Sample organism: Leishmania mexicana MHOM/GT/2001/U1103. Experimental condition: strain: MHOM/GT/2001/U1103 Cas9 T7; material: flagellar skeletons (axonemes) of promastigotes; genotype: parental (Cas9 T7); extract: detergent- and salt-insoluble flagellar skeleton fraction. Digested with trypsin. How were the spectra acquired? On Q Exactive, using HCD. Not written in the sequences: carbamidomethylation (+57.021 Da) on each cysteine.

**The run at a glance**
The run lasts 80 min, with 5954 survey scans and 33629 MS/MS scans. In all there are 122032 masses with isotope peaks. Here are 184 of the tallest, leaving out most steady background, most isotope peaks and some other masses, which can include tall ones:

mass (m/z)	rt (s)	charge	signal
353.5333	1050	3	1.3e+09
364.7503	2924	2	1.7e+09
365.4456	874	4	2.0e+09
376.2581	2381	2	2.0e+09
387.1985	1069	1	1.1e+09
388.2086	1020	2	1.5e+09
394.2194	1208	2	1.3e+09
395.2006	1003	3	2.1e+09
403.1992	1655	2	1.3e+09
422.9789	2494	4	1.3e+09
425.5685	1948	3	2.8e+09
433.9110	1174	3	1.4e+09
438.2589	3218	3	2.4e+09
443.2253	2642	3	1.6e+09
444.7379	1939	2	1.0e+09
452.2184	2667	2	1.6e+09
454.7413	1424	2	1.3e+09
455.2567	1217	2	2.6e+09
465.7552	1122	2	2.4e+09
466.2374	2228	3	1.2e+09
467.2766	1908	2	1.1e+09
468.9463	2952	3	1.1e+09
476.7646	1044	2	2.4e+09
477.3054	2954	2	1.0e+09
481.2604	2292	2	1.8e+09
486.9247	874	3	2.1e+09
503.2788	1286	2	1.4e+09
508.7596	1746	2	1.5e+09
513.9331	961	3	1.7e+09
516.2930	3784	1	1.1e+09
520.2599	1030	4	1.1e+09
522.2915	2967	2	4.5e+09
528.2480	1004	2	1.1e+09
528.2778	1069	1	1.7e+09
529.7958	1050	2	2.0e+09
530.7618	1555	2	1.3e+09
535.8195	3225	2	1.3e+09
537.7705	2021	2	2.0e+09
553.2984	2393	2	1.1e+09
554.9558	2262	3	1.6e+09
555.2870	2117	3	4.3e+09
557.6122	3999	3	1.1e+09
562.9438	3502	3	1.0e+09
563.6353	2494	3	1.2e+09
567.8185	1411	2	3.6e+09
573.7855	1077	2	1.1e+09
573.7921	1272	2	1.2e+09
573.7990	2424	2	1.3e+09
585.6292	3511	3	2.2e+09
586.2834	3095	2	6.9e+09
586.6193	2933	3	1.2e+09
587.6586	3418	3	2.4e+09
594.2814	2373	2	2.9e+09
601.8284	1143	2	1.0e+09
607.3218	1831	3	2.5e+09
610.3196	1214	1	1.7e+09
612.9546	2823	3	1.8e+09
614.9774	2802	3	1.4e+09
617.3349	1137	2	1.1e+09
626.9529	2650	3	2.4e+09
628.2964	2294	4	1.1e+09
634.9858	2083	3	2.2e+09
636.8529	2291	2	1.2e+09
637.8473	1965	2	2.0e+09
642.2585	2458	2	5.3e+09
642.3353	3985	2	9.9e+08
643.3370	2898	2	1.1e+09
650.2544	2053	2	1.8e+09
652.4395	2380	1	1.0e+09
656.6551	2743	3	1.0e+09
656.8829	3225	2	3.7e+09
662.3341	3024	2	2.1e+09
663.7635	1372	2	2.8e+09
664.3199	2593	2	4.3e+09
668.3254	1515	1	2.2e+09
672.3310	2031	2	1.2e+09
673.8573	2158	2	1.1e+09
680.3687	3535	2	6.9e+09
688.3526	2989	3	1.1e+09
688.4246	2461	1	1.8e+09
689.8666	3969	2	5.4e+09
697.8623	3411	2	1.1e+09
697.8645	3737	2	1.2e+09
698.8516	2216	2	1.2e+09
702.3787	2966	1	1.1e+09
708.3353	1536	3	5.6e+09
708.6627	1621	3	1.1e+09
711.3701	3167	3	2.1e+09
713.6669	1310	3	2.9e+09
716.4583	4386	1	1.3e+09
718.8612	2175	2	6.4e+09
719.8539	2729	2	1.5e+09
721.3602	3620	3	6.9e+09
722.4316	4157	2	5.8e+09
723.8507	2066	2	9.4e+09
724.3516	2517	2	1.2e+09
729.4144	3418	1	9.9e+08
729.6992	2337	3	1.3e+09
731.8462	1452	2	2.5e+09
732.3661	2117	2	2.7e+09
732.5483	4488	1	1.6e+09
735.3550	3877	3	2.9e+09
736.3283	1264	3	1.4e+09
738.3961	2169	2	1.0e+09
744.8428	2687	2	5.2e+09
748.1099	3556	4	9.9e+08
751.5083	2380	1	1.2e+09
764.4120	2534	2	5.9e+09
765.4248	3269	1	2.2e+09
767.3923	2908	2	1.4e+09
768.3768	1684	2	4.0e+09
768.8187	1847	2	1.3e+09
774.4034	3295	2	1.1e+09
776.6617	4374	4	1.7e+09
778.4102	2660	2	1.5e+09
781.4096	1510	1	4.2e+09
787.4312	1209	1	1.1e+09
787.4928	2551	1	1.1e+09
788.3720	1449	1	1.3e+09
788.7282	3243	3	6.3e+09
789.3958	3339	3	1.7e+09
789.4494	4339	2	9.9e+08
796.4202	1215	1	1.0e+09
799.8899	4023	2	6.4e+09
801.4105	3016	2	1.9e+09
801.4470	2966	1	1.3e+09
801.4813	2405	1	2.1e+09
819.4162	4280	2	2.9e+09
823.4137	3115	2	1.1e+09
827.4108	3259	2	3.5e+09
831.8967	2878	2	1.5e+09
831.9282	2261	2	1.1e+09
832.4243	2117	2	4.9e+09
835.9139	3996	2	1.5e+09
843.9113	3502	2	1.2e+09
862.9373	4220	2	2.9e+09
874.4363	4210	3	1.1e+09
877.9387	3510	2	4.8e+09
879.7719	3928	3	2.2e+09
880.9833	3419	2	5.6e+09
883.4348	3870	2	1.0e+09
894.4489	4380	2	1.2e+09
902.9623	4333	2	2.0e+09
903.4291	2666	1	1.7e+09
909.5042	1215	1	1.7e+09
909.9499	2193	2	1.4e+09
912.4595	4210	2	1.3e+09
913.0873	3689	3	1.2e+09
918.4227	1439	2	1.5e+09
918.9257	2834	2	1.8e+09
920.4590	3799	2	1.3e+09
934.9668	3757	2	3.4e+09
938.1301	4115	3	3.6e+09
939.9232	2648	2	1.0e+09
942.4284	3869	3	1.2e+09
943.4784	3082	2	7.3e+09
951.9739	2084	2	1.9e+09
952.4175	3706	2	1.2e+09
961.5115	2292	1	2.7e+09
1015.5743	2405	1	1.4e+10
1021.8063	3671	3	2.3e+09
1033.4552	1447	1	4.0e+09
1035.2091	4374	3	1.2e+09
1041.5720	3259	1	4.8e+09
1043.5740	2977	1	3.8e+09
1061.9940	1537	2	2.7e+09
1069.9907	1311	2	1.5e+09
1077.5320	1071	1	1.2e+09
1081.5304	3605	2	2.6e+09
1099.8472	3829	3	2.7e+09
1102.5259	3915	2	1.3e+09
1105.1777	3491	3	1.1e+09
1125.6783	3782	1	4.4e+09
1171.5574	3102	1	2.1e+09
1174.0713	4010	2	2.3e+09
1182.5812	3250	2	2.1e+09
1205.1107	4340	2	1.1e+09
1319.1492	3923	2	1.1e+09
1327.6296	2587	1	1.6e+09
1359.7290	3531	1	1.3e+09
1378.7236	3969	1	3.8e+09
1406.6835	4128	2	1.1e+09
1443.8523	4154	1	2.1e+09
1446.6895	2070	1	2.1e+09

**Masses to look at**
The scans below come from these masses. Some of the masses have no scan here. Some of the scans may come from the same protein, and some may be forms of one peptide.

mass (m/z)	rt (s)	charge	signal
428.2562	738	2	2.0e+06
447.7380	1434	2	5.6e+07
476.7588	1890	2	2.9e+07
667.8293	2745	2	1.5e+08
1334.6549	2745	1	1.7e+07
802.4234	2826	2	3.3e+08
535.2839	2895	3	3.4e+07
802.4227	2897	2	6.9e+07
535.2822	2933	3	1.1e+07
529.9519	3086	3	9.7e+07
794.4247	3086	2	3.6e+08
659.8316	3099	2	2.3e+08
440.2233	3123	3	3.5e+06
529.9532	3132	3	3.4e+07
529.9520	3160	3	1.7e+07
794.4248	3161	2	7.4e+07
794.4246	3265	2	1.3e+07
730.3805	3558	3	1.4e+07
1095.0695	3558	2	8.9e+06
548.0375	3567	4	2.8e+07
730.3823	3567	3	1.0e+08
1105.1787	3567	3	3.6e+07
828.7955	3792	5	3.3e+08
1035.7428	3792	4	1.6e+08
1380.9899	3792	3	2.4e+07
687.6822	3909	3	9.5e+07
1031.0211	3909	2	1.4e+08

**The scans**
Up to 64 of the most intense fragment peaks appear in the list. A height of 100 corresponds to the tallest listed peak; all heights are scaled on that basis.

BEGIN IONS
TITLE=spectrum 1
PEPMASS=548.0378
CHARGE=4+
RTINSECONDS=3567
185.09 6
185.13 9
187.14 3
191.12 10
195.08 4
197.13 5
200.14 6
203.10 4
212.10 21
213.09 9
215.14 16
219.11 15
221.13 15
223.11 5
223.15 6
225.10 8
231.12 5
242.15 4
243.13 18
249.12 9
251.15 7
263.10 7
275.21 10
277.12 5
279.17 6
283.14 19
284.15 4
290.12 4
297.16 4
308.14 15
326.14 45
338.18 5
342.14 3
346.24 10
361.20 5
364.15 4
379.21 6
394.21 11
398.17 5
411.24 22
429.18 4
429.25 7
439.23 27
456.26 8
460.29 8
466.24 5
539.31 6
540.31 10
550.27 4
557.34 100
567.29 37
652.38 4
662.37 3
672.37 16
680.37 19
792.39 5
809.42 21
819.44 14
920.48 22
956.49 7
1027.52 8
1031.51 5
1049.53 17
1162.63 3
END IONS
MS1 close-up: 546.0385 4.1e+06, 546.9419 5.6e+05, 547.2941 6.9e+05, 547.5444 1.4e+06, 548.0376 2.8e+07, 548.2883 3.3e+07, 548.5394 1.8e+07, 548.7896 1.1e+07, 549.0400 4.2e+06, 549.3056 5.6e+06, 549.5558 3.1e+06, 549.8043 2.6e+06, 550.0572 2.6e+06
First choice: TSHIQLEFAIETFDPNAKK, 99%
Source protein: Paraflagellar rod protein 2C (LMXM_16_1430, E9AQV6)
Marked peaks: 185.09 [internal DP-CO], 185.13 [internal AI], 191.12 [internal FA-CO], 200.14 [internal AK], 212.10 [internal PN], 213.09 [internal DP], 215.14 [internal LE-CO], 219.11 [internal FA], 221.13 [internal TF-CO], 223.15 [internal HI-CO], 225.10 [internal SH], 242.15 [internal IQ], 243.13 [internal LE], 249.12 [internal TF], 251.15 [internal HI], 263.10 [internal FD], 275.21 [y2+], 277.12 [internal EF], 279.17 [y5++], 283.14 [internal PNA], 284.15 [b5++], 308.14 [b3-H2O+], 326.14 [b3+], 338.18 [internal SHI], 346.24 [y3+], 364.15 [internal TFD], 379.21 [internal HIQ], 398.17 [internal DPNA], 411.24 [a4+], 439.23 [b4+], 460.29 [y4+], 466.24 [internal SHIQ], 540.31 [y5-NH3+], 550.27 [b5-NH3+], 557.34 [y5+], 567.29 [b5+], 652.38 [a6+], 672.37 [y6+], 680.37 [b6+], 792.39 [b7-NH3+], 809.42 [b7+], 819.44 [y7+], 920.48 [y8+], 956.49 [b8+], 1027.52 [b9+], 1031.51 [y9-H2O+], 1049.53 [y9+]

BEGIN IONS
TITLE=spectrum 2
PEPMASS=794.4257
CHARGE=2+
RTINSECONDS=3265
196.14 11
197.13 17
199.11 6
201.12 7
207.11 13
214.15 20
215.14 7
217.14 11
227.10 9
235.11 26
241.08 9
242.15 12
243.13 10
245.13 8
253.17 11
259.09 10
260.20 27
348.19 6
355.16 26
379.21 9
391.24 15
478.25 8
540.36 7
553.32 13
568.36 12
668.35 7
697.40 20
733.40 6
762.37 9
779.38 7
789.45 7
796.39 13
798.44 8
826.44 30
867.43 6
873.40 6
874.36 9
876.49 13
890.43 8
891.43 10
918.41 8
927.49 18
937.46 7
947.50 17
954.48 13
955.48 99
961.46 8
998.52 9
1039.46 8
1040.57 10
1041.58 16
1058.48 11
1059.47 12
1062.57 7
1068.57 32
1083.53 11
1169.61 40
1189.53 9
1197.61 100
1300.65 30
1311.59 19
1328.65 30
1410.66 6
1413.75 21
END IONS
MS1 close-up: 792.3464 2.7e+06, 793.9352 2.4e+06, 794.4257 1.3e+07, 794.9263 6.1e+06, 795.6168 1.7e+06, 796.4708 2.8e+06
First choice: LRAQVEEELEMLK, 99%
Source protein: Paraflagellar rod protein 2C (LMXM_16_1430, E9AQV6)
Marked peaks: 215.14 [internal EL-CO], 217.14 [internal ML-CO], 241.08 [internal EE-H2O], 243.13 [internal EL], 245.13 [internal ML], 253.17 [b2-NH3+], 259.09 [internal EE], 260.20 [y2+], 391.24 [y3+], 478.25 [b8++], 540.36 [a5+], 568.36 [b5+], 697.40 [b6+], 826.44 [b7+], 927.49 [a8+], 955.48 [b8+], 1040.57 [a9+], 1068.57 [b9+], 1169.61 [a10+], 1197.61 [b10+], 1300.65 [y11-H2O+], 1328.65 [b11+]

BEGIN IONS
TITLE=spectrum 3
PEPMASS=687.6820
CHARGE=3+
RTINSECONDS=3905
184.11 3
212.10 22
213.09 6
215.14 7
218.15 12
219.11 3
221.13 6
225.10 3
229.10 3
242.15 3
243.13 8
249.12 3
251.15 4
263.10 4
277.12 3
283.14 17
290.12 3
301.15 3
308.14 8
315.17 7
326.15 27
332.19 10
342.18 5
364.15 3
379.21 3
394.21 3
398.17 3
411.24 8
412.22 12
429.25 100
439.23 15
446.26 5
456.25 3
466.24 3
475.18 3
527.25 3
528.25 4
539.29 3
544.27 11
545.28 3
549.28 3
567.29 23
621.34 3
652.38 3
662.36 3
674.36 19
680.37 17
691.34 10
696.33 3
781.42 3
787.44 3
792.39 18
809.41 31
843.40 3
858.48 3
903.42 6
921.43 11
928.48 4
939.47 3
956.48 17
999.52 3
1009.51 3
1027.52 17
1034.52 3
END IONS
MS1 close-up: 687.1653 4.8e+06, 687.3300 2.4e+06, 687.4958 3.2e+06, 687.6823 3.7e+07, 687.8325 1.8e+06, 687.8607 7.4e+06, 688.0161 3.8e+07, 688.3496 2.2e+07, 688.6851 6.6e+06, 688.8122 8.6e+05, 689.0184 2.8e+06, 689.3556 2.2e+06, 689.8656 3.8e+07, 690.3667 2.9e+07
Against scan 1, the neutral mass is about 128.10 Da lighter. The peaks in common include scan 1's b3+, b4+, b5+, b6+, b7+, b8+ and b9+. Moved by the same mass: scan 1's y3+ to 218.15 (y2+ here), y4+ to 332.19 (y3+ here), y5+ to 429.25 (y4+ here), y6+ to 544.27 (y5+ here), y7+ to 691.34 (y6+ here).
First choice: TSHIQLEFAIETFDPNAK, 99%
Source protein: Paraflagellar rod protein 2C (LMXM_16_1430, E9AQV6)
Marked peaks: 184.11 [internal PN-CO], 212.10 [internal PN], 213.09 [internal DP], 215.14 [internal LE-CO], 218.15 [y2+], 219.11 [internal FA], 221.13 [internal TF-CO], 225.10 [internal SH], 242.15 [internal IQ], 243.13 [internal LE], 249.12 [internal TF], 251.15 [internal HI], 263.10 [internal FD], 277.12 [internal EF], 283.14 [internal PNA], 308.14 [b3-H2O+], 315.17 [y3-NH3+], 326.15 [b3+], 332.19 [y3+], 364.15 [internal TFD], 379.21 [internal HIQ], 398.17 [internal DPNA], 411.24 [y4-H2O+], 412.22 [y4-NH3+], 429.25 [y4+], 439.23 [b4+], 466.24 [internal SHIQ], 527.25 [y5-NH3+], 539.29 [a5+], 544.27 [y5+], 549.28 [b5-H2O+], 567.29 [b5+], 652.38 [a6+], 662.36 [b6-H2O+], 680.37 [b6+], 691.34 [y6+], 781.42 [a7+], 792.39 [y7+], 809.41 [b7+], 903.42 [y8-H2O+], 921.43 [y8+], 956.48 [b8+], 999.52 [a9+], 1009.51 [b9-H2O+], 1027.52 [b9+], 1034.52 [y9+]
Further peaks fit a co-eluting peptide: GGLGTMAIPMLADK (2+, m/z 687.86): 446.26 [y4+], 674.36 [y6+], 787.44 [y7+], 858.48 [y8+]

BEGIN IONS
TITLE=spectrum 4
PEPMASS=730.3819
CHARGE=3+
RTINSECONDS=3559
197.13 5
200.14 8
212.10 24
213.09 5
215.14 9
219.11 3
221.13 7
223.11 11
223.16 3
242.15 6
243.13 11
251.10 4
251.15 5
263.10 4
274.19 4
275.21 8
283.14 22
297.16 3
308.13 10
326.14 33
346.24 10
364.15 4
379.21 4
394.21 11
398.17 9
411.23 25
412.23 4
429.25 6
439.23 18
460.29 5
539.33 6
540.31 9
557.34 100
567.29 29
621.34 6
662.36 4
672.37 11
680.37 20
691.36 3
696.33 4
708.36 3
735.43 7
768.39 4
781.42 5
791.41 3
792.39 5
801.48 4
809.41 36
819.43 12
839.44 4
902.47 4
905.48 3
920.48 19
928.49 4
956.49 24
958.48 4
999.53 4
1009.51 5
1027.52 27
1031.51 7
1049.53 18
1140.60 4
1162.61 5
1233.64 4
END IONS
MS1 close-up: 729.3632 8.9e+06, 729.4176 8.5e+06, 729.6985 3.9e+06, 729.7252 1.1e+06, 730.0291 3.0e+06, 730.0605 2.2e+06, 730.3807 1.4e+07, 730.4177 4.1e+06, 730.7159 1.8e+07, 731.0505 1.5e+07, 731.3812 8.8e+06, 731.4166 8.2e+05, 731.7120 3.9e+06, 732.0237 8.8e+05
Same neutral mass as scan 1, at another charge and at about the same time. Recurring here: that scan's y2+, y3+, y4+, y5+, y6+, y7+, y8+ and y9+.
First choice: TSHIQLEFAIETFDPNAKK, 99%
Source protein: Paraflagellar rod protein 2C (LMXM_16_1430, E9AQV6)
Marked peaks: 200.14 [internal AK], 212.10 [internal PN], 213.09 [internal DP], 215.14 [internal LE-CO], 219.11 [internal FA], 223.16 [internal HI-CO], 242.15 [internal IQ], 243.13 [internal LE], 251.15 [internal HI], 263.10 [internal FD], 275.21 [y2+], 283.14 [internal PNA], 308.13 [b3-H2O+], 326.14 [b3+], 346.24 [y3+], 364.15 [internal TFD], 379.21 [internal HIQ], 398.17 [internal DPNA], 411.23 [a4+], 439.23 [b4+], 460.29 [y4+], 540.31 [y5-NH3+], 557.34 [y5+], 567.29 [b5+], 662.36 [b6-H2O+], 672.37 [y6+], 680.37 [b6+], 781.42 [a7+], 791.41 [b7-H2O+], 792.39 [b7-NH3+], 809.41 [b7+], 819.43 [y7+], 902.47 [y8-H2O+], 920.48 [y8+], 928.49 [a8+], 956.49 [b8+], 999.53 [a9+], 1009.51 [b9-H2O+], 1027.52 [b9+], 1031.51 [y9-H2O+], 1049.53 [y9+], 1140.60 [b10+], 1162.61 [y10+], 1233.64 [y11+]

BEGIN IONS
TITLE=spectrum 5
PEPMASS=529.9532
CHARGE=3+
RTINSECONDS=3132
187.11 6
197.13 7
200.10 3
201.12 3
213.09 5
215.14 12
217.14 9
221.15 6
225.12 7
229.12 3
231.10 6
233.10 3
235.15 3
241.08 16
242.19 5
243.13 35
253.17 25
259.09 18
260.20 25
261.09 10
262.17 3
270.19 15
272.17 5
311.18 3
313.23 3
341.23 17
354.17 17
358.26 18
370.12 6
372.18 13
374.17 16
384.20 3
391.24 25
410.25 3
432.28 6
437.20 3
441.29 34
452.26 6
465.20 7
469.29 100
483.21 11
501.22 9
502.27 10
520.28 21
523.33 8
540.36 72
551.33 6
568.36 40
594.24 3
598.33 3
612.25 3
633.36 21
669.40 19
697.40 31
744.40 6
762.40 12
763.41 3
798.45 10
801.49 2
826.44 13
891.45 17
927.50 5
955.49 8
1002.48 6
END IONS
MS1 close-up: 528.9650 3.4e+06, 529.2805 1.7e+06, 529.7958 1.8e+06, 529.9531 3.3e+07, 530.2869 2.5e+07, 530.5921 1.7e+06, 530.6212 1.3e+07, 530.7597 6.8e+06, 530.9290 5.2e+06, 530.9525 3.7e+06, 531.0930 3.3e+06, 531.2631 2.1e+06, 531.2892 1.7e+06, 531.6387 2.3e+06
Same neutral mass as scan 2, in a different charge state, but 2 min earlier. Recurring here: that scan's b5+, b6+, b7+, b8+, y2+ and y3+.
First choice: LRAQVEEELEMLK, 99%
Source protein: Paraflagellar rod protein 2C (LMXM_16_1430, E9AQV6)
Marked peaks: 200.10 [internal AQ], 201.12 [internal VE-CO], 215.14 [internal EL-CO], 225.12 [internal EL-H2O], 229.12 [internal VE], 231.10 [internal EE-CO], 233.10 [internal EM-CO], 235.15 [b4++], 241.08 [internal EE-H2O], 242.19 [y2-H2O+], 243.13 [internal EL], 253.17 [b2-NH3+], 259.09 [internal EE], 260.20 [y2+], 261.09 [internal EM], 270.19 [b2+], 313.23 [a3+], 341.23 [b3+], 374.17 [internal LEM], 391.24 [y3+], 441.29 [a4+], 452.26 [b4-NH3+], 469.29 [b4+], 501.22 [internal EEEL], 502.27 [y4-H2O+], 520.28 [y4+], 540.36 [a5+], 551.33 [b5-NH3+], 568.36 [b5+], 633.36 [y5+], 669.40 [a6+], 697.40 [b6+], 744.40 [y6-H2O+], 762.40 [y6+], 798.45 [a7+], 826.44 [b7+], 891.45 [y7+], 927.50 [a8+], 955.49 [b8+], 1002.48 [y8-H2O+]

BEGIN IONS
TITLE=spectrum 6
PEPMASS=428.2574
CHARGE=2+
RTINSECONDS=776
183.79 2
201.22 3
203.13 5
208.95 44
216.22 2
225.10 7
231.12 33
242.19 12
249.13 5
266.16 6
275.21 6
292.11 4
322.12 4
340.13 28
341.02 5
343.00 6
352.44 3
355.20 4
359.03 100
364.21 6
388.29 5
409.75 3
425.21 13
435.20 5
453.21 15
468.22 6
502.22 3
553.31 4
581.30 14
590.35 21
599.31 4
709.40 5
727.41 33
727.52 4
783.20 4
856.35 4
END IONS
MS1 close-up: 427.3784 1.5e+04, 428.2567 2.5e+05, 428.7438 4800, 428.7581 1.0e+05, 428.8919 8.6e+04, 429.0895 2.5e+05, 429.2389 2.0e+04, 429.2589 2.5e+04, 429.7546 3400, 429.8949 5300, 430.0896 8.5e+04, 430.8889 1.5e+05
First choice: KHSDLKK, 99%
Source protein: Paraflagellar rod protein 2C (LMXM_16_1430, E9AQV6)
Marked peaks: 249.13 [b2-NH3+], 266.16 [b2+], 275.21 [y2+], 322.12 [internal HSD-H2O], 340.13 [internal HSD], 355.20 [b6++], 364.21 [y6++], 388.29 [y3+], 453.21 [internal HSDL], 468.22 [b4+], 553.31 [a5+], 581.30 [b5+], 590.35 [y5+], 709.40 [b6+], 727.41 [y6+]

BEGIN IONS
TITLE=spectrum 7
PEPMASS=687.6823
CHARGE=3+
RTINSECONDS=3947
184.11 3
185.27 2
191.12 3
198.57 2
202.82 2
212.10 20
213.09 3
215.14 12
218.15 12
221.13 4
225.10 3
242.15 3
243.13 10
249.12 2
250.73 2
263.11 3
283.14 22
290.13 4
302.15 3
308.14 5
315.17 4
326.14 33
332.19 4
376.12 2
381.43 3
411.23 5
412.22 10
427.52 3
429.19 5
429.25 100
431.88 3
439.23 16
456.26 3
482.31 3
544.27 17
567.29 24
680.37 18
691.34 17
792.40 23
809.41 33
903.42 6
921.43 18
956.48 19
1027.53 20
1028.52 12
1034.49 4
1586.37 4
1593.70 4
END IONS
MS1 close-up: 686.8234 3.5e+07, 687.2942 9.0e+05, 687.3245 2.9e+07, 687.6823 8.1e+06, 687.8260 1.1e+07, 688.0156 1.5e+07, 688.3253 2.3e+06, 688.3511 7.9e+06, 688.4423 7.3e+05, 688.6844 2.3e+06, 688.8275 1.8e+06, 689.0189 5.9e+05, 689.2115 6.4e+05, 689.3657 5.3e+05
Same precursor as scan 3. Recurring here: scan 3's b7+, b8+, y2+, y3+, y4+, y5+, y6+ and y8+.
First choice: TSHIQLEFAIETFDPNAK, 99%
Source protein: Paraflagellar rod protein 2C (LMXM_16_1430, E9AQV6)
Marked peaks: 184.11 [internal PN-CO], 212.10 [internal PN], 213.09 [internal DP], 215.14 [internal LE-CO], 218.15 [y2+], 221.13 [internal TF-CO], 225.10 [internal SH], 242.15 [internal IQ], 243.13 [internal LE], 249.12 [internal TF], 283.14 [internal PNA], 308.14 [b3-H2O+], 315.17 [y3-NH3+], 326.14 [b3+], 332.19 [y3+], 411.23 [y4-H2O+], 412.22 [y4-NH3+], 429.25 [y4+], 439.23 [b4+], 544.27 [y5+], 567.29 [b5+], 680.37 [b6+], 691.34 [y6+], 809.41 [b7+], 903.42 [y8-H2O+], 921.43 [y8+], 956.48 [b8+]

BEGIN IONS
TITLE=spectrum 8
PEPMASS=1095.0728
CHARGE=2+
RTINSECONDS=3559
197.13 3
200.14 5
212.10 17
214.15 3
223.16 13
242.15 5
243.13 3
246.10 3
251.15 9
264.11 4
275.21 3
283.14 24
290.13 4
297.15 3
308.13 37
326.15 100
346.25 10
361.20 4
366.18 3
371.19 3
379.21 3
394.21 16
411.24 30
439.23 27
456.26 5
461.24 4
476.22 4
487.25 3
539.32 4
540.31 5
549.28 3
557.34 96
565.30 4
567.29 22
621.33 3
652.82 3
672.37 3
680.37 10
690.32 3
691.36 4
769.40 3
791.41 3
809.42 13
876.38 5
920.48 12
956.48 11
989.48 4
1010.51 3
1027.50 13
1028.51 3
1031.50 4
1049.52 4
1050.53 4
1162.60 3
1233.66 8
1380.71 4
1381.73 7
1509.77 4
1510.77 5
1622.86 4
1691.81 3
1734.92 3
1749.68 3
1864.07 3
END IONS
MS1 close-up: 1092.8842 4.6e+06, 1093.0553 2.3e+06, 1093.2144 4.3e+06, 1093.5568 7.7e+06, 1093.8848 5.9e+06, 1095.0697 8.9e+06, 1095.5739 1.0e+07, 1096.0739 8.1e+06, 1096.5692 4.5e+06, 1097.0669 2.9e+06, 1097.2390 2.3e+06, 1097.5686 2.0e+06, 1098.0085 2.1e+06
Same neutral mass as scan 4, at another charge and at about the same time. Recurring here: that scan's y2+, y3+, y5+, y6+, y8+, y9+, y10+ and y11+.
First choice: TSHIQLEFAIETFDPNAKK, 90%
Source protein: Paraflagellar rod protein 2C (LMXM_16_1430, E9AQV6)
Marked peaks: 200.14 [internal AK], 212.10 [internal PN], 214.15 [internal IQ-CO], 223.16 [internal HI-CO], 242.15 [internal IQ], 243.13 [internal LE], 251.15 [internal HI], 275.21 [y2+], 283.14 [internal PNA], 308.13 [b3-H2O+], 326.15 [b3+], 346.25 [y3+], 371.19 [internal QLE], 379.21 [internal HIQ], 411.24 [a4+], 439.23 [b4+], 461.24 [internal LEFA], 540.31 [y5-NH3+], 549.28 [b5-H2O+], 557.34 [y5+], 567.29 [b5+], 672.37 [y6+], 680.37 [b6+], 791.41 [b7-H2O+], 809.42 [b7+], 920.48 [y8+], 956.48 [b8+], 1010.51 [b9-NH3+], 1031.50 [y9-H2O+], 1049.52 [y9+], 1050.53 [y9+ isotope], 1162.60 [y10+], 1233.66 [y11+], 1380.71 [y12+], 1509.77 [y13+], 1510.77 [y13+ isotope], 1622.86 [y14+]

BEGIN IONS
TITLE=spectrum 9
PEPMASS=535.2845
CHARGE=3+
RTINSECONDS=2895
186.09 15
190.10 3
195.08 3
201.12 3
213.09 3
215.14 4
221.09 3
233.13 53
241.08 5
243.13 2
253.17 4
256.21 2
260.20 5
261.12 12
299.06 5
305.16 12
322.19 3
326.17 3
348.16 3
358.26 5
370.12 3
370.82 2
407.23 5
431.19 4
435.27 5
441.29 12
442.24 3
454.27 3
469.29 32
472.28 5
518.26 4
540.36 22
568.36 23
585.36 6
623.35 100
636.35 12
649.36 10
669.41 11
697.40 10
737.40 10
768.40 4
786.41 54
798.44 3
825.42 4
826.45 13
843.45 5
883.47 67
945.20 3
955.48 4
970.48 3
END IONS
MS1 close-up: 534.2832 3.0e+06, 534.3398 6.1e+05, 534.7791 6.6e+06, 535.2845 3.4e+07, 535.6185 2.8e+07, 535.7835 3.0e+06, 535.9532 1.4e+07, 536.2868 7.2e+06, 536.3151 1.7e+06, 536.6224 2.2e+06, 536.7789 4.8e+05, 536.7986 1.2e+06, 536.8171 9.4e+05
Relative to scan 5, this peptide measures about 15.99 Da heavier. The peaks in common include that scan's b4+, b5+, b6+, b7+, b8+ and y2+. Shifted by that mass: scan 5's y3+ to 407.23, y5+ to 649.36.
First choice: LRAQVEEELEM[Oxidation]LK, 99%
Source protein: Paraflagellar rod protein 2C (LMXM_16_1430, E9AQV6)
Marked peaks: 253.17 [b2-NH3+], 260.20 [y2+], 407.23 [y3+], 441.29 [a4+], 469.29 [b4+], 472.28 [y4-CH4SO+], 518.26 [y4-H2O+], 540.36 [a5+], 568.36 [b5+], 585.36 [y5-CH4SO+], 649.36 [y5+], 669.41 [a6+], 697.40 [b6+], 798.44 [a7+], 826.45 [b7+], 843.45 [y7-CH4SO+], 955.48 [b8+]

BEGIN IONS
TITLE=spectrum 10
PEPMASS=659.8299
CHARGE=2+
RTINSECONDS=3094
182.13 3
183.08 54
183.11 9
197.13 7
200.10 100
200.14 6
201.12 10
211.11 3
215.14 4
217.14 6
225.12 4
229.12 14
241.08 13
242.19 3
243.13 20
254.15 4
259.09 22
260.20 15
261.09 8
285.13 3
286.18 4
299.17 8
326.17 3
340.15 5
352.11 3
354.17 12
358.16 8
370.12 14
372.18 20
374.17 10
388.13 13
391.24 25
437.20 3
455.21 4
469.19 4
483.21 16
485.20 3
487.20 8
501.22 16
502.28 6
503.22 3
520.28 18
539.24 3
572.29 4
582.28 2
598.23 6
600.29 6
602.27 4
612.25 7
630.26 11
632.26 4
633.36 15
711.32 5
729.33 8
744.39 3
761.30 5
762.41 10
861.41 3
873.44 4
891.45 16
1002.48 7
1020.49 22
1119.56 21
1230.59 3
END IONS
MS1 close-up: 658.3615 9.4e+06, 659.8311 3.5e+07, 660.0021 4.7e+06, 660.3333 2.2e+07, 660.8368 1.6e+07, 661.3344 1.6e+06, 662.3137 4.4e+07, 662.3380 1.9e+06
Against scan 2, the neutral mass is about 269.19 Da lighter. The peaks in common include scan 2's y2+ and y3+. Moved by the same mass: scan 2's b5+ to 299.17 (b3+ here).
First choice: AQVEEELEMLK, 99%
Source protein: Paraflagellar rod protein 2C (LMXM_16_1430, E9AQV6)
Marked peaks: 183.08 [b2-NH3+], 200.10 [b2+], 201.12 [internal VE-CO], 211.11 [internal VE-H2O], 215.14 [internal EL-CO], 225.12 [internal EL-H2O], 229.12 [internal VE], 241.08 [internal EE-H2O], 242.19 [y2-H2O+], 243.13 [internal EL], 259.09 [internal EE], 260.20 [y2+], 261.09 [internal EM], 299.17 [b3+], 340.15 [internal VEE-H2O], 354.17 [internal EEL-H2O], 358.16 [internal VEE], 370.12 [internal EEE-H2O], 372.18 [internal EEL], 374.17 [internal LEM], 388.13 [internal EEE], 391.24 [y3+], 487.20 [internal VEEE], 501.22 [internal EEEL], 503.22 [internal ELEM], 520.28 [y4+], 633.36 [y5+], 744.39 [y6-H2O+], 762.41 [y6+], 873.44 [y7-H2O+], 891.45 [y7+], 1002.48 [y8-H2O+], 1020.49 [y8+], 1119.56 [y9+], 1230.59 [y10-NH3+]

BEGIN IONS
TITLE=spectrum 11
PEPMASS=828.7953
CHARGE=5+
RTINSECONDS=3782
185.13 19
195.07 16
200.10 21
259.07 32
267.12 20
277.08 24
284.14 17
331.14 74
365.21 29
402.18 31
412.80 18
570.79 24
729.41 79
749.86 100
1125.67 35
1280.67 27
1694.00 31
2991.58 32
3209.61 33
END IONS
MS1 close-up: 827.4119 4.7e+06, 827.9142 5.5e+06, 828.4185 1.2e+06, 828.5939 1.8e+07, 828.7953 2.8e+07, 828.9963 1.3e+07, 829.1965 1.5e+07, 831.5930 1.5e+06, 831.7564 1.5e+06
First choice: MAQALEM[Oxidation]FGPTEDALHQAGIEFVHPAEEVEDGNLNRR at M+2, 55%
Source protein: Paraflagellar rod protein 2C (LMXM_16_1430, E9AQV6), if the peptide is right
Marked peaks: 185.13 [internal AL], 200.10 [internal AQ], 259.07 [internal EM[Oxidation]-H2O], 277.08 [internal EM[Oxidation]], 331.14 [b3+], 365.21 [y6++], 402.18 [b4+], 729.41 [y6+], 749.86 [y13++]

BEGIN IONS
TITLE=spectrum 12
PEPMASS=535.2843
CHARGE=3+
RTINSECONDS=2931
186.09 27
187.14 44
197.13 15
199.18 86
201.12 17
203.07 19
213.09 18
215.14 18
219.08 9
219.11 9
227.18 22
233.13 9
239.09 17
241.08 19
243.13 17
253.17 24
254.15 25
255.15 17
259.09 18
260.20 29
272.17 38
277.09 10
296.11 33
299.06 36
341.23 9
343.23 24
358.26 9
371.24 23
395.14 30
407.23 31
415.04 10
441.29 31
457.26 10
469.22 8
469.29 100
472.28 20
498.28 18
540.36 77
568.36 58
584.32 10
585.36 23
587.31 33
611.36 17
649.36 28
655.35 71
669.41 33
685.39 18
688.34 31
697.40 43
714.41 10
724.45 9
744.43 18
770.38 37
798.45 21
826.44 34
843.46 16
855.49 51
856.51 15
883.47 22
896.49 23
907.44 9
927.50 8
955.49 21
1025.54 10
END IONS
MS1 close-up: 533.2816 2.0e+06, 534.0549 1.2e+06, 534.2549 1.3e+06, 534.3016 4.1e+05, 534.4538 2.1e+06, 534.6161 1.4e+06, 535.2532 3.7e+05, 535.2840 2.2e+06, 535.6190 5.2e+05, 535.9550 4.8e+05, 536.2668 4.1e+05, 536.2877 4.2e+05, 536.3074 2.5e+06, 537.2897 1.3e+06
Same precursor as scan 9. Recurring here: scan 9's b4+, b5+, b6+, b7+, b8+, y2+, y3+ and y5+.
First choice: LRAQVEEELEM[Oxidation]LK, 99%
Source protein: Paraflagellar rod protein 2C (LMXM_16_1430, E9AQV6)
Marked peaks: 253.17 [b2-NH3+], 260.20 [y2+], 341.23 [b3+], 343.23 [y3-CH4SO+], 407.23 [y3+], 441.29 [a4+], 469.29 [b4+], 472.28 [y4-CH4SO+], 540.36 [a5+], 568.36 [b5+], 585.36 [y5-CH4SO+], 649.36 [y5+], 669.41 [a6+], 697.40 [b6+], 714.41 [y6-CH4SO+], 798.45 [a7+], 826.44 [b7+], 907.44 [y7+], 955.49 [b8+]

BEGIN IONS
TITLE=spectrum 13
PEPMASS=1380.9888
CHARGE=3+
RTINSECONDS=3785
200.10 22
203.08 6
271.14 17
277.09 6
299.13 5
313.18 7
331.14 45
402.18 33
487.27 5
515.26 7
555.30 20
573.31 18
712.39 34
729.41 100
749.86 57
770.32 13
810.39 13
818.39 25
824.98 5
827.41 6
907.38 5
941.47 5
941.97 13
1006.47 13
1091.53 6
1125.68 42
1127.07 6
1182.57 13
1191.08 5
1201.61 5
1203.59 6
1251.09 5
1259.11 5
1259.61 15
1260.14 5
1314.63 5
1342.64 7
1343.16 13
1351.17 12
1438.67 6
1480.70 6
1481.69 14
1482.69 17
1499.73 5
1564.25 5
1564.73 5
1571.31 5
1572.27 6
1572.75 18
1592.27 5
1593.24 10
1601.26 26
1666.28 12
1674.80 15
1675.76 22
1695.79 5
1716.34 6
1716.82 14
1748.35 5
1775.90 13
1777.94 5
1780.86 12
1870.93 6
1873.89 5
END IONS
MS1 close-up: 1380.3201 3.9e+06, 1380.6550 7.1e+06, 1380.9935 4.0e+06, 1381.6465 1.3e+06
First choice: MAQALEM[Oxidation]FGPTEDALHQ[Deamidated]AGIEFVHPAEEVEDGNLNRR at M+2, 75% or MAQALEM[Oxidation]FGPTEDALHQAGIEFVHPAEEVEDGNLNRR at M+3, 15%
Source protein: Paraflagellar rod protein 2C (LMXM_16_1430, E9AQV6)
Marked peaks (first sequence): 200.10 [internal AQ], 203.08 [b2+], 271.14 [internal AQA], 277.09 [internal EM[Oxidation]], 313.18 [internal QAL], 331.14 [b3+], 402.18 [b4+], 487.27 [a5+], 515.26 [b5+], 712.39 [y6-NH3+], 729.41 [y6+], 749.86 [y13++], 818.39 [y14++], 827.41 [y7-NH3+], 941.47 [y16++], 941.97 [y16++ isotope], 1182.57 [y21-NH3++], 1191.08 [y21++], 1251.09 [y22-NH3++], 1259.61 [y22++], 1343.16 [y24-NH3++], 1480.70 [y13-H2O+], 1481.69 [y13-NH3+], 1482.69 [y13-NH3+ isotope], 1564.25 [y28-NH3++], 1572.75 [y28++], 1592.27 [y29-H2O++], 1601.26 [y29++], 1666.28 [y30-NH3++], 1674.80 [y30++]

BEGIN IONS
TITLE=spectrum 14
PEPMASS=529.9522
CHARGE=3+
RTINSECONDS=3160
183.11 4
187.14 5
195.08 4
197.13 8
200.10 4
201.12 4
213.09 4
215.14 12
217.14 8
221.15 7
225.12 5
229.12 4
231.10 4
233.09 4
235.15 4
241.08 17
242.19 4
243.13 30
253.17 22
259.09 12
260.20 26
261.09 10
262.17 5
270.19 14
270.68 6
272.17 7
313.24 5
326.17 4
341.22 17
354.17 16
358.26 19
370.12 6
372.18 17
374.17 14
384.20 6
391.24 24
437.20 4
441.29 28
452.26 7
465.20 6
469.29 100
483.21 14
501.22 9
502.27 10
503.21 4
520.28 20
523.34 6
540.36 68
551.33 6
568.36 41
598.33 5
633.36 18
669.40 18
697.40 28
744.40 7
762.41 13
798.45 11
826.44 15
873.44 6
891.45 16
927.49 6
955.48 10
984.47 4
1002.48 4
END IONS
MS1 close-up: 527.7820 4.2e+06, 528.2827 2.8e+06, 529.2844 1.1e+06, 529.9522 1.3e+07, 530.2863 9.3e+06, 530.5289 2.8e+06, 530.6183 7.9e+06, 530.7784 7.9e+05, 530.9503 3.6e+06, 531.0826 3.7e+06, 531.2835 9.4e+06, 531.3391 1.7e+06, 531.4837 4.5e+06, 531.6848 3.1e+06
Same neutral mass as scan 2, in a different charge state, but 2 min earlier. The peaks in common include scan 2's b5+, b6+, b7+, b8+, y2+ and y3+.
First choice: LRAQVEEELEMLK, 99%
Source protein: Paraflagellar rod protein 2C (LMXM_16_1430, E9AQV6)
Marked peaks: 200.10 [internal AQ], 201.12 [internal VE-CO], 215.14 [internal EL-CO], 225.12 [internal EL-H2O], 229.12 [internal VE], 231.10 [internal EE-CO], 233.09 [internal EM-CO], 235.15 [b4++], 241.08 [internal EE-H2O], 242.19 [y2-H2O+], 243.13 [internal EL], 253.17 [b2-NH3+], 259.09 [internal EE], 260.20 [y2+], 261.09 [internal EM], 270.19 [b2+], 313.24 [a3+], 354.17 [internal EEL-H2O], 372.18 [internal EEL], 374.17 [internal LEM], 391.24 [y3+], 441.29 [a4+], 452.26 [b4-NH3+], 469.29 [b4+], 501.22 [internal EEEL], 502.27 [y4-H2O+], 520.28 [y4+], 540.36 [a5+], 551.33 [b5-NH3+], 568.36 [b5+], 633.36 [y5+], 669.40 [a6+], 697.40 [b6+], 744.40 [y6-H2O+], 762.41 [y6+], 798.45 [a7+], 826.44 [b7+], 873.44 [y7-H2O+], 891.45 [y7+], 927.49 [a8+], 955.48 [b8+], 1002.48 [y8-H2O+]

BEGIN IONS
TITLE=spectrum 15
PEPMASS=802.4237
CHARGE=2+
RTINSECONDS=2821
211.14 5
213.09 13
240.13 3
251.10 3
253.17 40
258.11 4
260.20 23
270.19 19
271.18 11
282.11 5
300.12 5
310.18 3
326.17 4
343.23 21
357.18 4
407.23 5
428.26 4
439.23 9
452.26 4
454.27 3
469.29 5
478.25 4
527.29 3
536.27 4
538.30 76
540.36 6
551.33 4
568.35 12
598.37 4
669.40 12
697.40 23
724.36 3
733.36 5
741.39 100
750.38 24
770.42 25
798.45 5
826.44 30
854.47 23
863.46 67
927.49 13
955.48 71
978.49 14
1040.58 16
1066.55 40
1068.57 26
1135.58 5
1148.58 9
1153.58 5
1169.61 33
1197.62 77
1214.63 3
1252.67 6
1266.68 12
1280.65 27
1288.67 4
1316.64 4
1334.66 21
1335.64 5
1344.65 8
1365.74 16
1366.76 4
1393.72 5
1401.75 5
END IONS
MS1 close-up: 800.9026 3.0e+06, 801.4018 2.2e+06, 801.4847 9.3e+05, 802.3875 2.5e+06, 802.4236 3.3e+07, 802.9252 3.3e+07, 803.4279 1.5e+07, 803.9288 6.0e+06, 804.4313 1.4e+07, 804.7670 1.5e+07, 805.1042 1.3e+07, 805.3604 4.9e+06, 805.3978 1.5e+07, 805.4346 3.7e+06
The same neutral mass as scan 9, in a different charge state. Shared peaks include scan 9's b4+, b5+, b6+, b7+, b8+, y2+ and y3+.
First choice: LRAQVEEELEM[Oxidation]LK, 99%
Source protein: Paraflagellar rod protein 2C (LMXM_16_1430, E9AQV6)
Marked peaks: 253.17 [b2-NH3+], 260.20 [y2+], 270.19 [b2+], 343.23 [y3-CH4SO+], 357.18 [internal QVE], 407.23 [y3+], 452.26 [b4-NH3+], 469.29 [b4+], 478.25 [b8++], 536.27 [y4+], 540.36 [a5+], 551.33 [b5-NH3+], 568.35 [b5+], 669.40 [a6+], 697.40 [b6+], 770.42 [prec-CH4SO++], 798.45 [a7+], 826.44 [b7+], 927.49 [a8+], 955.48 [b8+], 1068.57 [b9+], 1169.61 [a10+], 1197.62 [b10+], 1280.65 [b11-CH4SO+], 1316.64 [y11-H2O+], 1334.66 [y11+], 1344.65 [b11+]
Further peaks fit a co-eluting peptide: LRGEAVDLPDSYLR (2+, m/z 802.43): 527.29 [b5+], 538.30 [y4+], 741.39 [b7+], 750.38 [y6+], 854.47 [b8+], 863.46 [y7+], 978.49 [y8+], 1066.55 [b10+], 1153.58 [b11+]

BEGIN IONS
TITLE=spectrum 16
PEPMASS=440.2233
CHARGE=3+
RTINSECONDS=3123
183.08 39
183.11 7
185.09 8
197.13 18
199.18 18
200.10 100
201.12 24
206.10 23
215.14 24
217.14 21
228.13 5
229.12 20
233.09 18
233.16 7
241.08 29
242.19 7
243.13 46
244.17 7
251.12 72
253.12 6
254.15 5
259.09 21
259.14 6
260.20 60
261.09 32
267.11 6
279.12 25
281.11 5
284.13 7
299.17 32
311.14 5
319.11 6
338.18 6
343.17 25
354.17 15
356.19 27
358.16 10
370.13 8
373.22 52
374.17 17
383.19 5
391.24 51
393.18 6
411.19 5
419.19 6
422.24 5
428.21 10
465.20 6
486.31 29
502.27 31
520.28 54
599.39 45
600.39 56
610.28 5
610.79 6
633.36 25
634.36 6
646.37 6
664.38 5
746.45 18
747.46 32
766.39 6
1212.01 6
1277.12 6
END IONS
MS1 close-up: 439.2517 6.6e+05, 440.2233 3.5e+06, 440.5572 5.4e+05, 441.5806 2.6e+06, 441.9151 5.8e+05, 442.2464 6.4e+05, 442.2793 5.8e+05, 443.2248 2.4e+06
The same neutral mass as scan 10, in a different charge state and at about the same time. Recurring here: scan 10's b2+, b3+, y2+, y3+, y4+ and y5+.
First choice: AQVEEELEMLK, 99%
Source protein: Paraflagellar rod protein 2C (LMXM_16_1430, E9AQV6)
Marked peaks: 183.08 [b2-NH3+], 200.10 [b2+], 242.19 [y2-H2O+], 260.20 [y2+], 299.17 [b3+], 358.16 [internal VEE], 374.17 [internal LEM], 391.24 [y3+], 411.19 [b4-NH3+], 428.21 [b4+], 502.27 [y4-H2O+], 520.28 [y4+], 633.36 [y5+]

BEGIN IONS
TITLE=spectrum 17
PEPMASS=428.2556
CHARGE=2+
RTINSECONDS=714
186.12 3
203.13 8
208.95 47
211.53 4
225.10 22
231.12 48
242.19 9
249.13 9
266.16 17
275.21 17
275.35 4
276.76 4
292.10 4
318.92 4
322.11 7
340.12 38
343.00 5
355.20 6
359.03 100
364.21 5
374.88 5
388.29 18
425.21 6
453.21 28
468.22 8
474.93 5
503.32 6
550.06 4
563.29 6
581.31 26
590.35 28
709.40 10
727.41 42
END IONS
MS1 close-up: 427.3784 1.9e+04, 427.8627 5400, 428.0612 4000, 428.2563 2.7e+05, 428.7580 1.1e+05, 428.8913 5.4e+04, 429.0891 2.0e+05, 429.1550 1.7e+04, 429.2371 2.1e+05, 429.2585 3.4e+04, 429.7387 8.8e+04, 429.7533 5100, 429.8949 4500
The same precursor as scan 6. The peaks in common include that scan's b5+, b6+, b6++, y2+, y3+, y5+, y6+ and y6++.
First choice: KHSDLKK, 99%
Source protein: Paraflagellar rod protein 2C (LMXM_16_1430, E9AQV6)
Marked peaks: 249.13 [b2-NH3+], 266.16 [b2+], 275.21 [y2+], 322.11 [internal HSD-H2O], 340.12 [internal HSD], 355.20 [b6++], 364.21 [y6++], 388.29 [y3+], 453.21 [internal HSDL], 468.22 [b4+], 503.32 [y4+], 563.29 [b5-H2O+], 581.31 [b5+], 590.35 [y5+], 709.40 [b6+], 727.41 [y6+]

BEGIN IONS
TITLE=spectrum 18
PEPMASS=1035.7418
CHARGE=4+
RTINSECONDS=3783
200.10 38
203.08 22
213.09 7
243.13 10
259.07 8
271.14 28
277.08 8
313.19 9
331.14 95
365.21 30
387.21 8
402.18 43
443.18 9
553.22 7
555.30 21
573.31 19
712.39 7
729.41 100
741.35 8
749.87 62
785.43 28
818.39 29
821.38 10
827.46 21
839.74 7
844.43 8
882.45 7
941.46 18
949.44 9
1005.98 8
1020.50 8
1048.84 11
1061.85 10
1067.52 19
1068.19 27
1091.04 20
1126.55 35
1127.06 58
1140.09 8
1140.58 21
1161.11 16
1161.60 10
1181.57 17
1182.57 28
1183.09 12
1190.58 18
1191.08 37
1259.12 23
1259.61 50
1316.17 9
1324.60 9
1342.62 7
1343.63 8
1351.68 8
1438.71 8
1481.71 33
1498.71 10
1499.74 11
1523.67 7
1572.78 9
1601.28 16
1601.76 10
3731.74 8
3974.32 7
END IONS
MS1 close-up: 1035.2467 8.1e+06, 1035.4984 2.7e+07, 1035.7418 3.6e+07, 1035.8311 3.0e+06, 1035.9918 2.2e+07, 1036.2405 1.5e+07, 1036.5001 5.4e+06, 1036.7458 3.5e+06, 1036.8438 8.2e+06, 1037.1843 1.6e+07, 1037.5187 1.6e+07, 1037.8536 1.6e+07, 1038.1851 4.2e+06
First choice: MAQALEM[Oxidation]FGPTEDALHQAGIEFVHPAEEVEDGNLNRR at M+2, 75% or MAQALEM[Oxidation]FGPTEDALHQ[Deamidated]AGIEFVHPAEEVEDGNLNRR at M+1, 15%
Source protein: Paraflagellar rod protein 2C (LMXM_16_1430, E9AQV6)
Marked peaks (first sequence): 200.10 [internal AQ], 203.08 [b2+], 243.13 [internal LE], 259.07 [internal EM[Oxidation]-H2O], 271.14 [internal AQA], 277.08 [internal EM[Oxidation]], 313.19 [internal QAL], 331.14 [b3+], 365.21 [y6++], 402.18 [b4+], 712.39 [y6-NH3+], 729.41 [y6+], 741.35 [y13-NH3++], 749.87 [y13++], 818.39 [y14++], 839.74 [y22+++], 844.43 [y7+], 941.46 [y16++], 1005.98 [y17++], 1067.52 [y29+++], 1091.04 [y19++], 1126.55 [y20++], 1181.57 [y21-H2O++], 1190.58 [y21++], 1191.08 [y21++ isotope], 1259.12 [y22++], 1259.61 [y22++ isotope], 1481.71 [y13-NH3+], 1498.71 [y13+]

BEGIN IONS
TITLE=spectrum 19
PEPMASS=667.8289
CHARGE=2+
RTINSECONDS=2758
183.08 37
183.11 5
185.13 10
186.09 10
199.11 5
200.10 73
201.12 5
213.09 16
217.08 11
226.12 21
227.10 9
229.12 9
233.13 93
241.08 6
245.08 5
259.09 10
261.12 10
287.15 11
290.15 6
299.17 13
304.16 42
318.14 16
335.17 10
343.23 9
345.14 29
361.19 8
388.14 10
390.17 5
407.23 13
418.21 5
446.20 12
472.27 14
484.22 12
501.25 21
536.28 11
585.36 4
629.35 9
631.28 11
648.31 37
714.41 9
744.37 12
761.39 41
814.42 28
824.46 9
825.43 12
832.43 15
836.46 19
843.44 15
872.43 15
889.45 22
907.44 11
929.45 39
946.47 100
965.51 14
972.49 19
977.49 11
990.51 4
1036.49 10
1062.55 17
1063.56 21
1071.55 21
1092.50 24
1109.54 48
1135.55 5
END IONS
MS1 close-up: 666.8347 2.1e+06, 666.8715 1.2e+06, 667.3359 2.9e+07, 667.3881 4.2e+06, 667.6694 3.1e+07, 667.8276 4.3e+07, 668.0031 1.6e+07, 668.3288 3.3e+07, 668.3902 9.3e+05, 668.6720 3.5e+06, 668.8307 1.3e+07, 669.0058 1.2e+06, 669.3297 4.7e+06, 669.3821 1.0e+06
Relative to scan 16, the neutral mass is about 16.00 Da heavier. Shared peaks include that scan's b2+ and b3+. Shifted by that mass: scan 16's y3+ to 407.23, y4+ to 536.28.
First choice: AQVEEELEM[Oxidation]LK, 90%
Source protein: Paraflagellar rod protein 2C (LMXM_16_1430, E9AQV6)
Marked peaks: 183.08 [b2-NH3+], 200.10 [b2+], 299.17 [b3+], 343.23 [y3-CH4SO+], 407.23 [y3+], 472.27 [y4-CH4SO+], 536.28 [y4+], 585.36 [y5-CH4SO+], 714.41 [y6-CH4SO+], 843.44 [y7-CH4SO+], 907.44 [y7+], 972.49 [y8-CH4SO+], 1036.49 [y8+], 1135.55 [y9+]

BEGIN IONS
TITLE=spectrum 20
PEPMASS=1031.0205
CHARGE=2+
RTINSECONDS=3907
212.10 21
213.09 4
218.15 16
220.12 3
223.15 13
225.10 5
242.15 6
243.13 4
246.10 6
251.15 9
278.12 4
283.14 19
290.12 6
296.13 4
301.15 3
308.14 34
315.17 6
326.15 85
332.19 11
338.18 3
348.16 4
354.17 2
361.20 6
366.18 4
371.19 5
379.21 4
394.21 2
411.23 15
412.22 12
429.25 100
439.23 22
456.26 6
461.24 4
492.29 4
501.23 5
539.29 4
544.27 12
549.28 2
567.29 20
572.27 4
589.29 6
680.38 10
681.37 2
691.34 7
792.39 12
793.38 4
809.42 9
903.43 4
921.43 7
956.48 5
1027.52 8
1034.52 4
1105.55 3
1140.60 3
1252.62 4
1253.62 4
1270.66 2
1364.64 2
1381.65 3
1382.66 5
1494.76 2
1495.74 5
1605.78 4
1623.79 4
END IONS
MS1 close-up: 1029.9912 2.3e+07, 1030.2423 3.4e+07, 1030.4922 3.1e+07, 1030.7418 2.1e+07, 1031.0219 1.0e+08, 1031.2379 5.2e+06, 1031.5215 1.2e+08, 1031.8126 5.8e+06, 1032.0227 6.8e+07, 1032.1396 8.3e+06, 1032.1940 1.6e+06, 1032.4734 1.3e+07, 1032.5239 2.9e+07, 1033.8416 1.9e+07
The same neutral mass as scan 7, in a different charge state. Recurring here: that scan's b7+, b8+, y2+, y3+, y4+, y5+, y6+ and y8+.
First choice: TSHIQLEFAIETFDPNAK, 99%
Source protein: Paraflagellar rod protein 2C (LMXM_16_1430, E9AQV6)
Marked peaks: 212.10 [internal PN], 213.09 [internal DP], 218.15 [y2+], 223.15 [internal HI-CO], 225.10 [internal SH], 242.15 [internal IQ], 243.13 [internal LE], 251.15 [internal HI], 283.14 [internal PNA], 308.14 [b3-H2O+], 315.17 [y3-NH3+], 326.15 [b3+], 332.19 [y3+], 338.18 [internal SHI], 348.16 [internal EFA], 371.19 [internal QLE], 379.21 [internal HIQ], 411.23 [y4-H2O+], 412.22 [y4-NH3+], 429.25 [y4+], 439.23 [b4+], 461.24 [internal LEFA], 492.29 [internal HIQL], 539.29 [a5+], 544.27 [y5+], 549.28 [b5-H2O+], 567.29 [b5+], 680.38 [b6+], 691.34 [y6+], 792.39 [y7+], 809.42 [b7+], 921.43 [y8+], 956.48 [b8+], 1027.52 [b9+], 1034.52 [y9+], 1105.55 [y10+], 1140.60 [b10+], 1252.62 [y11+], 1253.62 [y11+ isotope], 1364.64 [y12-NH3+], 1494.76 [y13+], 1605.78 [y14-NH3+]

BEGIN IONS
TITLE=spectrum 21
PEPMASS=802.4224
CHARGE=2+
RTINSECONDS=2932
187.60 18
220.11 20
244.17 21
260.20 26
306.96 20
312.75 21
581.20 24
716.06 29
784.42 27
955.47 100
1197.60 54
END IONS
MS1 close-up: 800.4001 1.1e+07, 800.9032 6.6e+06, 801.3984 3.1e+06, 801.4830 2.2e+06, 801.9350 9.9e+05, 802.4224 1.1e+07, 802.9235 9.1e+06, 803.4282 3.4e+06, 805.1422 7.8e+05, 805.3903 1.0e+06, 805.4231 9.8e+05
The same precursor as scan 15, but 2 min later. Shared peaks include scan 15's b8+, b10+ and y2+.
First choice: LRAQVEEELEM[Oxidation]LK, 90%
Source protein: Paraflagellar rod protein 2C (LMXM_16_1430, E9AQV6)
Marked peaks: 260.20 [y2+], 955.47 [b8+], 1197.60 [b10+]

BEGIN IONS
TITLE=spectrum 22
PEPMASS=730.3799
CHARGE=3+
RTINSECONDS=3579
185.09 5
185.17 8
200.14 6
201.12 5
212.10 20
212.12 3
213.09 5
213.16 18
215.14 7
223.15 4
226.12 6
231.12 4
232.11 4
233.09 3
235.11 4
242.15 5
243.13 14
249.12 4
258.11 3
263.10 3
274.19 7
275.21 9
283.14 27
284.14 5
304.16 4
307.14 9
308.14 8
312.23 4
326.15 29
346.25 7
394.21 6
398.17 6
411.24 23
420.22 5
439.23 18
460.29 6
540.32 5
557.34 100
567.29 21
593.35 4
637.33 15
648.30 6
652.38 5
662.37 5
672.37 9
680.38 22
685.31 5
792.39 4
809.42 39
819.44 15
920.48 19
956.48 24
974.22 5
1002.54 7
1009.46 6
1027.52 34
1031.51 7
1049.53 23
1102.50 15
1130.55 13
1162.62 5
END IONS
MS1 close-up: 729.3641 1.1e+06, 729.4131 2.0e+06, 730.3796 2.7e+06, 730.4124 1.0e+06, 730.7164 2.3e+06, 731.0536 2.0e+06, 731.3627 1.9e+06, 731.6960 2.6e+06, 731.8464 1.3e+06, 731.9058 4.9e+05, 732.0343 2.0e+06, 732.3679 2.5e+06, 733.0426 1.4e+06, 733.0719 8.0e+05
Same neutral mass as scan 1, at another charge and at about the same time. Shared peaks include that scan's y2+, y3+, y4+, y5+, y6+, y7+, y8+ and y9+.
First choice: TSHIQLEFAIETFDPNAKK, 99%
Source protein: Paraflagellar rod protein 2C (LMXM_16_1430, E9AQV6)
Marked peaks: 185.09 [internal DP-CO], 200.14 [internal AK], 212.10 [internal PN], 213.09 [internal DP], 215.14 [internal LE-CO], 235.11 [internal FD-CO], 242.15 [internal IQ], 243.13 [internal LE], 263.10 [internal FD], 275.21 [y2+], 283.14 [internal PNA], 308.14 [b3-H2O+], 326.15 [b3+], 346.25 [y3+], 398.17 [internal DPNA], 411.24 [a4+], 439.23 [b4+], 460.29 [y4+], 540.32 [y5-NH3+], 557.34 [y5+], 567.29 [b5+], 652.38 [a6+], 662.37 [b6-H2O+], 672.37 [y6+], 680.38 [b6+], 792.39 [b7-NH3+], 809.42 [b7+], 819.44 [y7+], 920.48 [y8+], 956.48 [b8+], 1027.52 [b9+], 1031.51 [y9-H2O+], 1049.53 [y9+], 1162.62 [y10+]

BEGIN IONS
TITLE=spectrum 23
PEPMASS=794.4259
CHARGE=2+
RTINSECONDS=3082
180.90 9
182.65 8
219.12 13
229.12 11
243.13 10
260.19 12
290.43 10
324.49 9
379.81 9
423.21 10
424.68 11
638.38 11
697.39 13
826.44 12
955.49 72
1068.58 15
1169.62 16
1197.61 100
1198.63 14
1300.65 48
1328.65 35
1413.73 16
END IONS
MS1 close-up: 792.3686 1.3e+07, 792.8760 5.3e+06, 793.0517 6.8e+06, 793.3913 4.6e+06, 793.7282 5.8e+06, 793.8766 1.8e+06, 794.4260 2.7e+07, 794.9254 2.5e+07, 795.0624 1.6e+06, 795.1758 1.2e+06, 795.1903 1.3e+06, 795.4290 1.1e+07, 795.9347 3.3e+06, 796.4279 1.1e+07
The same precursor as scan 2, but 3 min earlier. Shared peaks include that scan's b6+, b7+, b8+, b9+, b10+, b11+ and y2+.
First choice: LRAQVEEELEMLK, 99%
Source protein: Paraflagellar rod protein 2C (LMXM_16_1430, E9AQV6)
Marked peaks: 229.12 [internal VE], 243.13 [internal EL], 260.19 [y2+], 697.39 [b6+], 826.44 [b7+], 955.49 [b8+], 1068.58 [b9+], 1197.61 [b10+], 1300.65 [y11-H2O+], 1328.65 [b11+]

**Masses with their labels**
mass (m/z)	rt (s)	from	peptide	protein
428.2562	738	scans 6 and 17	KHSDLKK	Paraflagellar rod protein 2C (E9AQV6)
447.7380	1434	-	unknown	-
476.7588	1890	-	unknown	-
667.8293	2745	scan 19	AQVEEELEM[Oxidation]LK	Paraflagellar rod protein 2C (E9AQV6)
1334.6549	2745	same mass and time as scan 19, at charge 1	AQVEEELEM[Oxidation]LK	Paraflagellar rod protein 2C (E9AQV6)
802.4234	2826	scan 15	LRAQVEEELEM[Oxidation]LK	Paraflagellar rod protein 2C (E9AQV6)
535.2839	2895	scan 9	LRAQVEEELEM[Oxidation]LK	Paraflagellar rod protein 2C (E9AQV6)
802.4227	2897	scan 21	LRAQVEEELEM[Oxidation]LK	Paraflagellar rod protein 2C (E9AQV6)
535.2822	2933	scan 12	LRAQVEEELEM[Oxidation]LK	Paraflagellar rod protein 2C (E9AQV6)
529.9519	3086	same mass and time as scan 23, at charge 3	LRAQVEEELEMLK	Paraflagellar rod protein 2C (E9AQV6)
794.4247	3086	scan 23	LRAQVEEELEMLK	Paraflagellar rod protein 2C (E9AQV6)
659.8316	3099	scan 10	AQVEEELEMLK	Paraflagellar rod protein 2C (E9AQV6)
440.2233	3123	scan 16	AQVEEELEMLK	Paraflagellar rod protein 2C (E9AQV6)
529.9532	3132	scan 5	LRAQVEEELEMLK	Paraflagellar rod protein 2C (E9AQV6)
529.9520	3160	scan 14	LRAQVEEELEMLK	Paraflagellar rod protein 2C (E9AQV6)
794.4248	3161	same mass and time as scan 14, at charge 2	LRAQVEEELEMLK	Paraflagellar rod protein 2C (E9AQV6)
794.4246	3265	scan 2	LRAQVEEELEMLK	Paraflagellar rod protein 2C (E9AQV6)
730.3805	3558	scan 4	TSHIQLEFAIETFDPNAKK	Paraflagellar rod protein 2C (E9AQV6)
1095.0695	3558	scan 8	TSHIQLEFAIETFDPNAKK	Paraflagellar rod protein 2C (E9AQV6)
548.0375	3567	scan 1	TSHIQLEFAIETFDPNAKK	Paraflagellar rod protein 2C (E9AQV6)
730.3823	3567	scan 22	TSHIQLEFAIETFDPNAKK	Paraflagellar rod protein 2C (E9AQV6)
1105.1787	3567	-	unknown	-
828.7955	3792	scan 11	MAQALEM[Oxidation]FGPTEDALHQAGIEFVHPAEEVEDGNLNRR at M+2 (uncertain)	Paraflagellar rod protein 2C (E9AQV6), if the peptide is right
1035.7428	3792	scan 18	MAQALEM[Oxidation]FGPTEDALHQAGIEFVHPAEEVEDGNLNRR at M+2 (uncertain)	Paraflagellar rod protein 2C (E9AQV6)
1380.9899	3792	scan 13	MAQALEM[Oxidation]FGPTEDALHQ[Deamidated]AGIEFVHPAEEVEDGNLNRR at M+2 (uncertain)	Paraflagellar rod protein 2C (E9AQV6)
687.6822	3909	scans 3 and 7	TSHIQLEFAIETFDPNAK	Paraflagellar rod protein 2C (E9AQV6)
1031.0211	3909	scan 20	TSHIQLEFAIETFDPNAK	Paraflagellar rod protein 2C (E9AQV6)

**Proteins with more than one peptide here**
- Scans 1, 2, 3, 4, 5, 6, 7, 8, 9, 10, 12, 13, 14, 15, 16, 17, 18, 19, 20, 21, 22 and 23: 6 peptides of Paraflagellar rod protein 2C (LMXM_16_1430, E9AQV6). These scans cover residues 542-566, 571-583 and 586-622 of its 668 residues. Scan 11 may belong here too.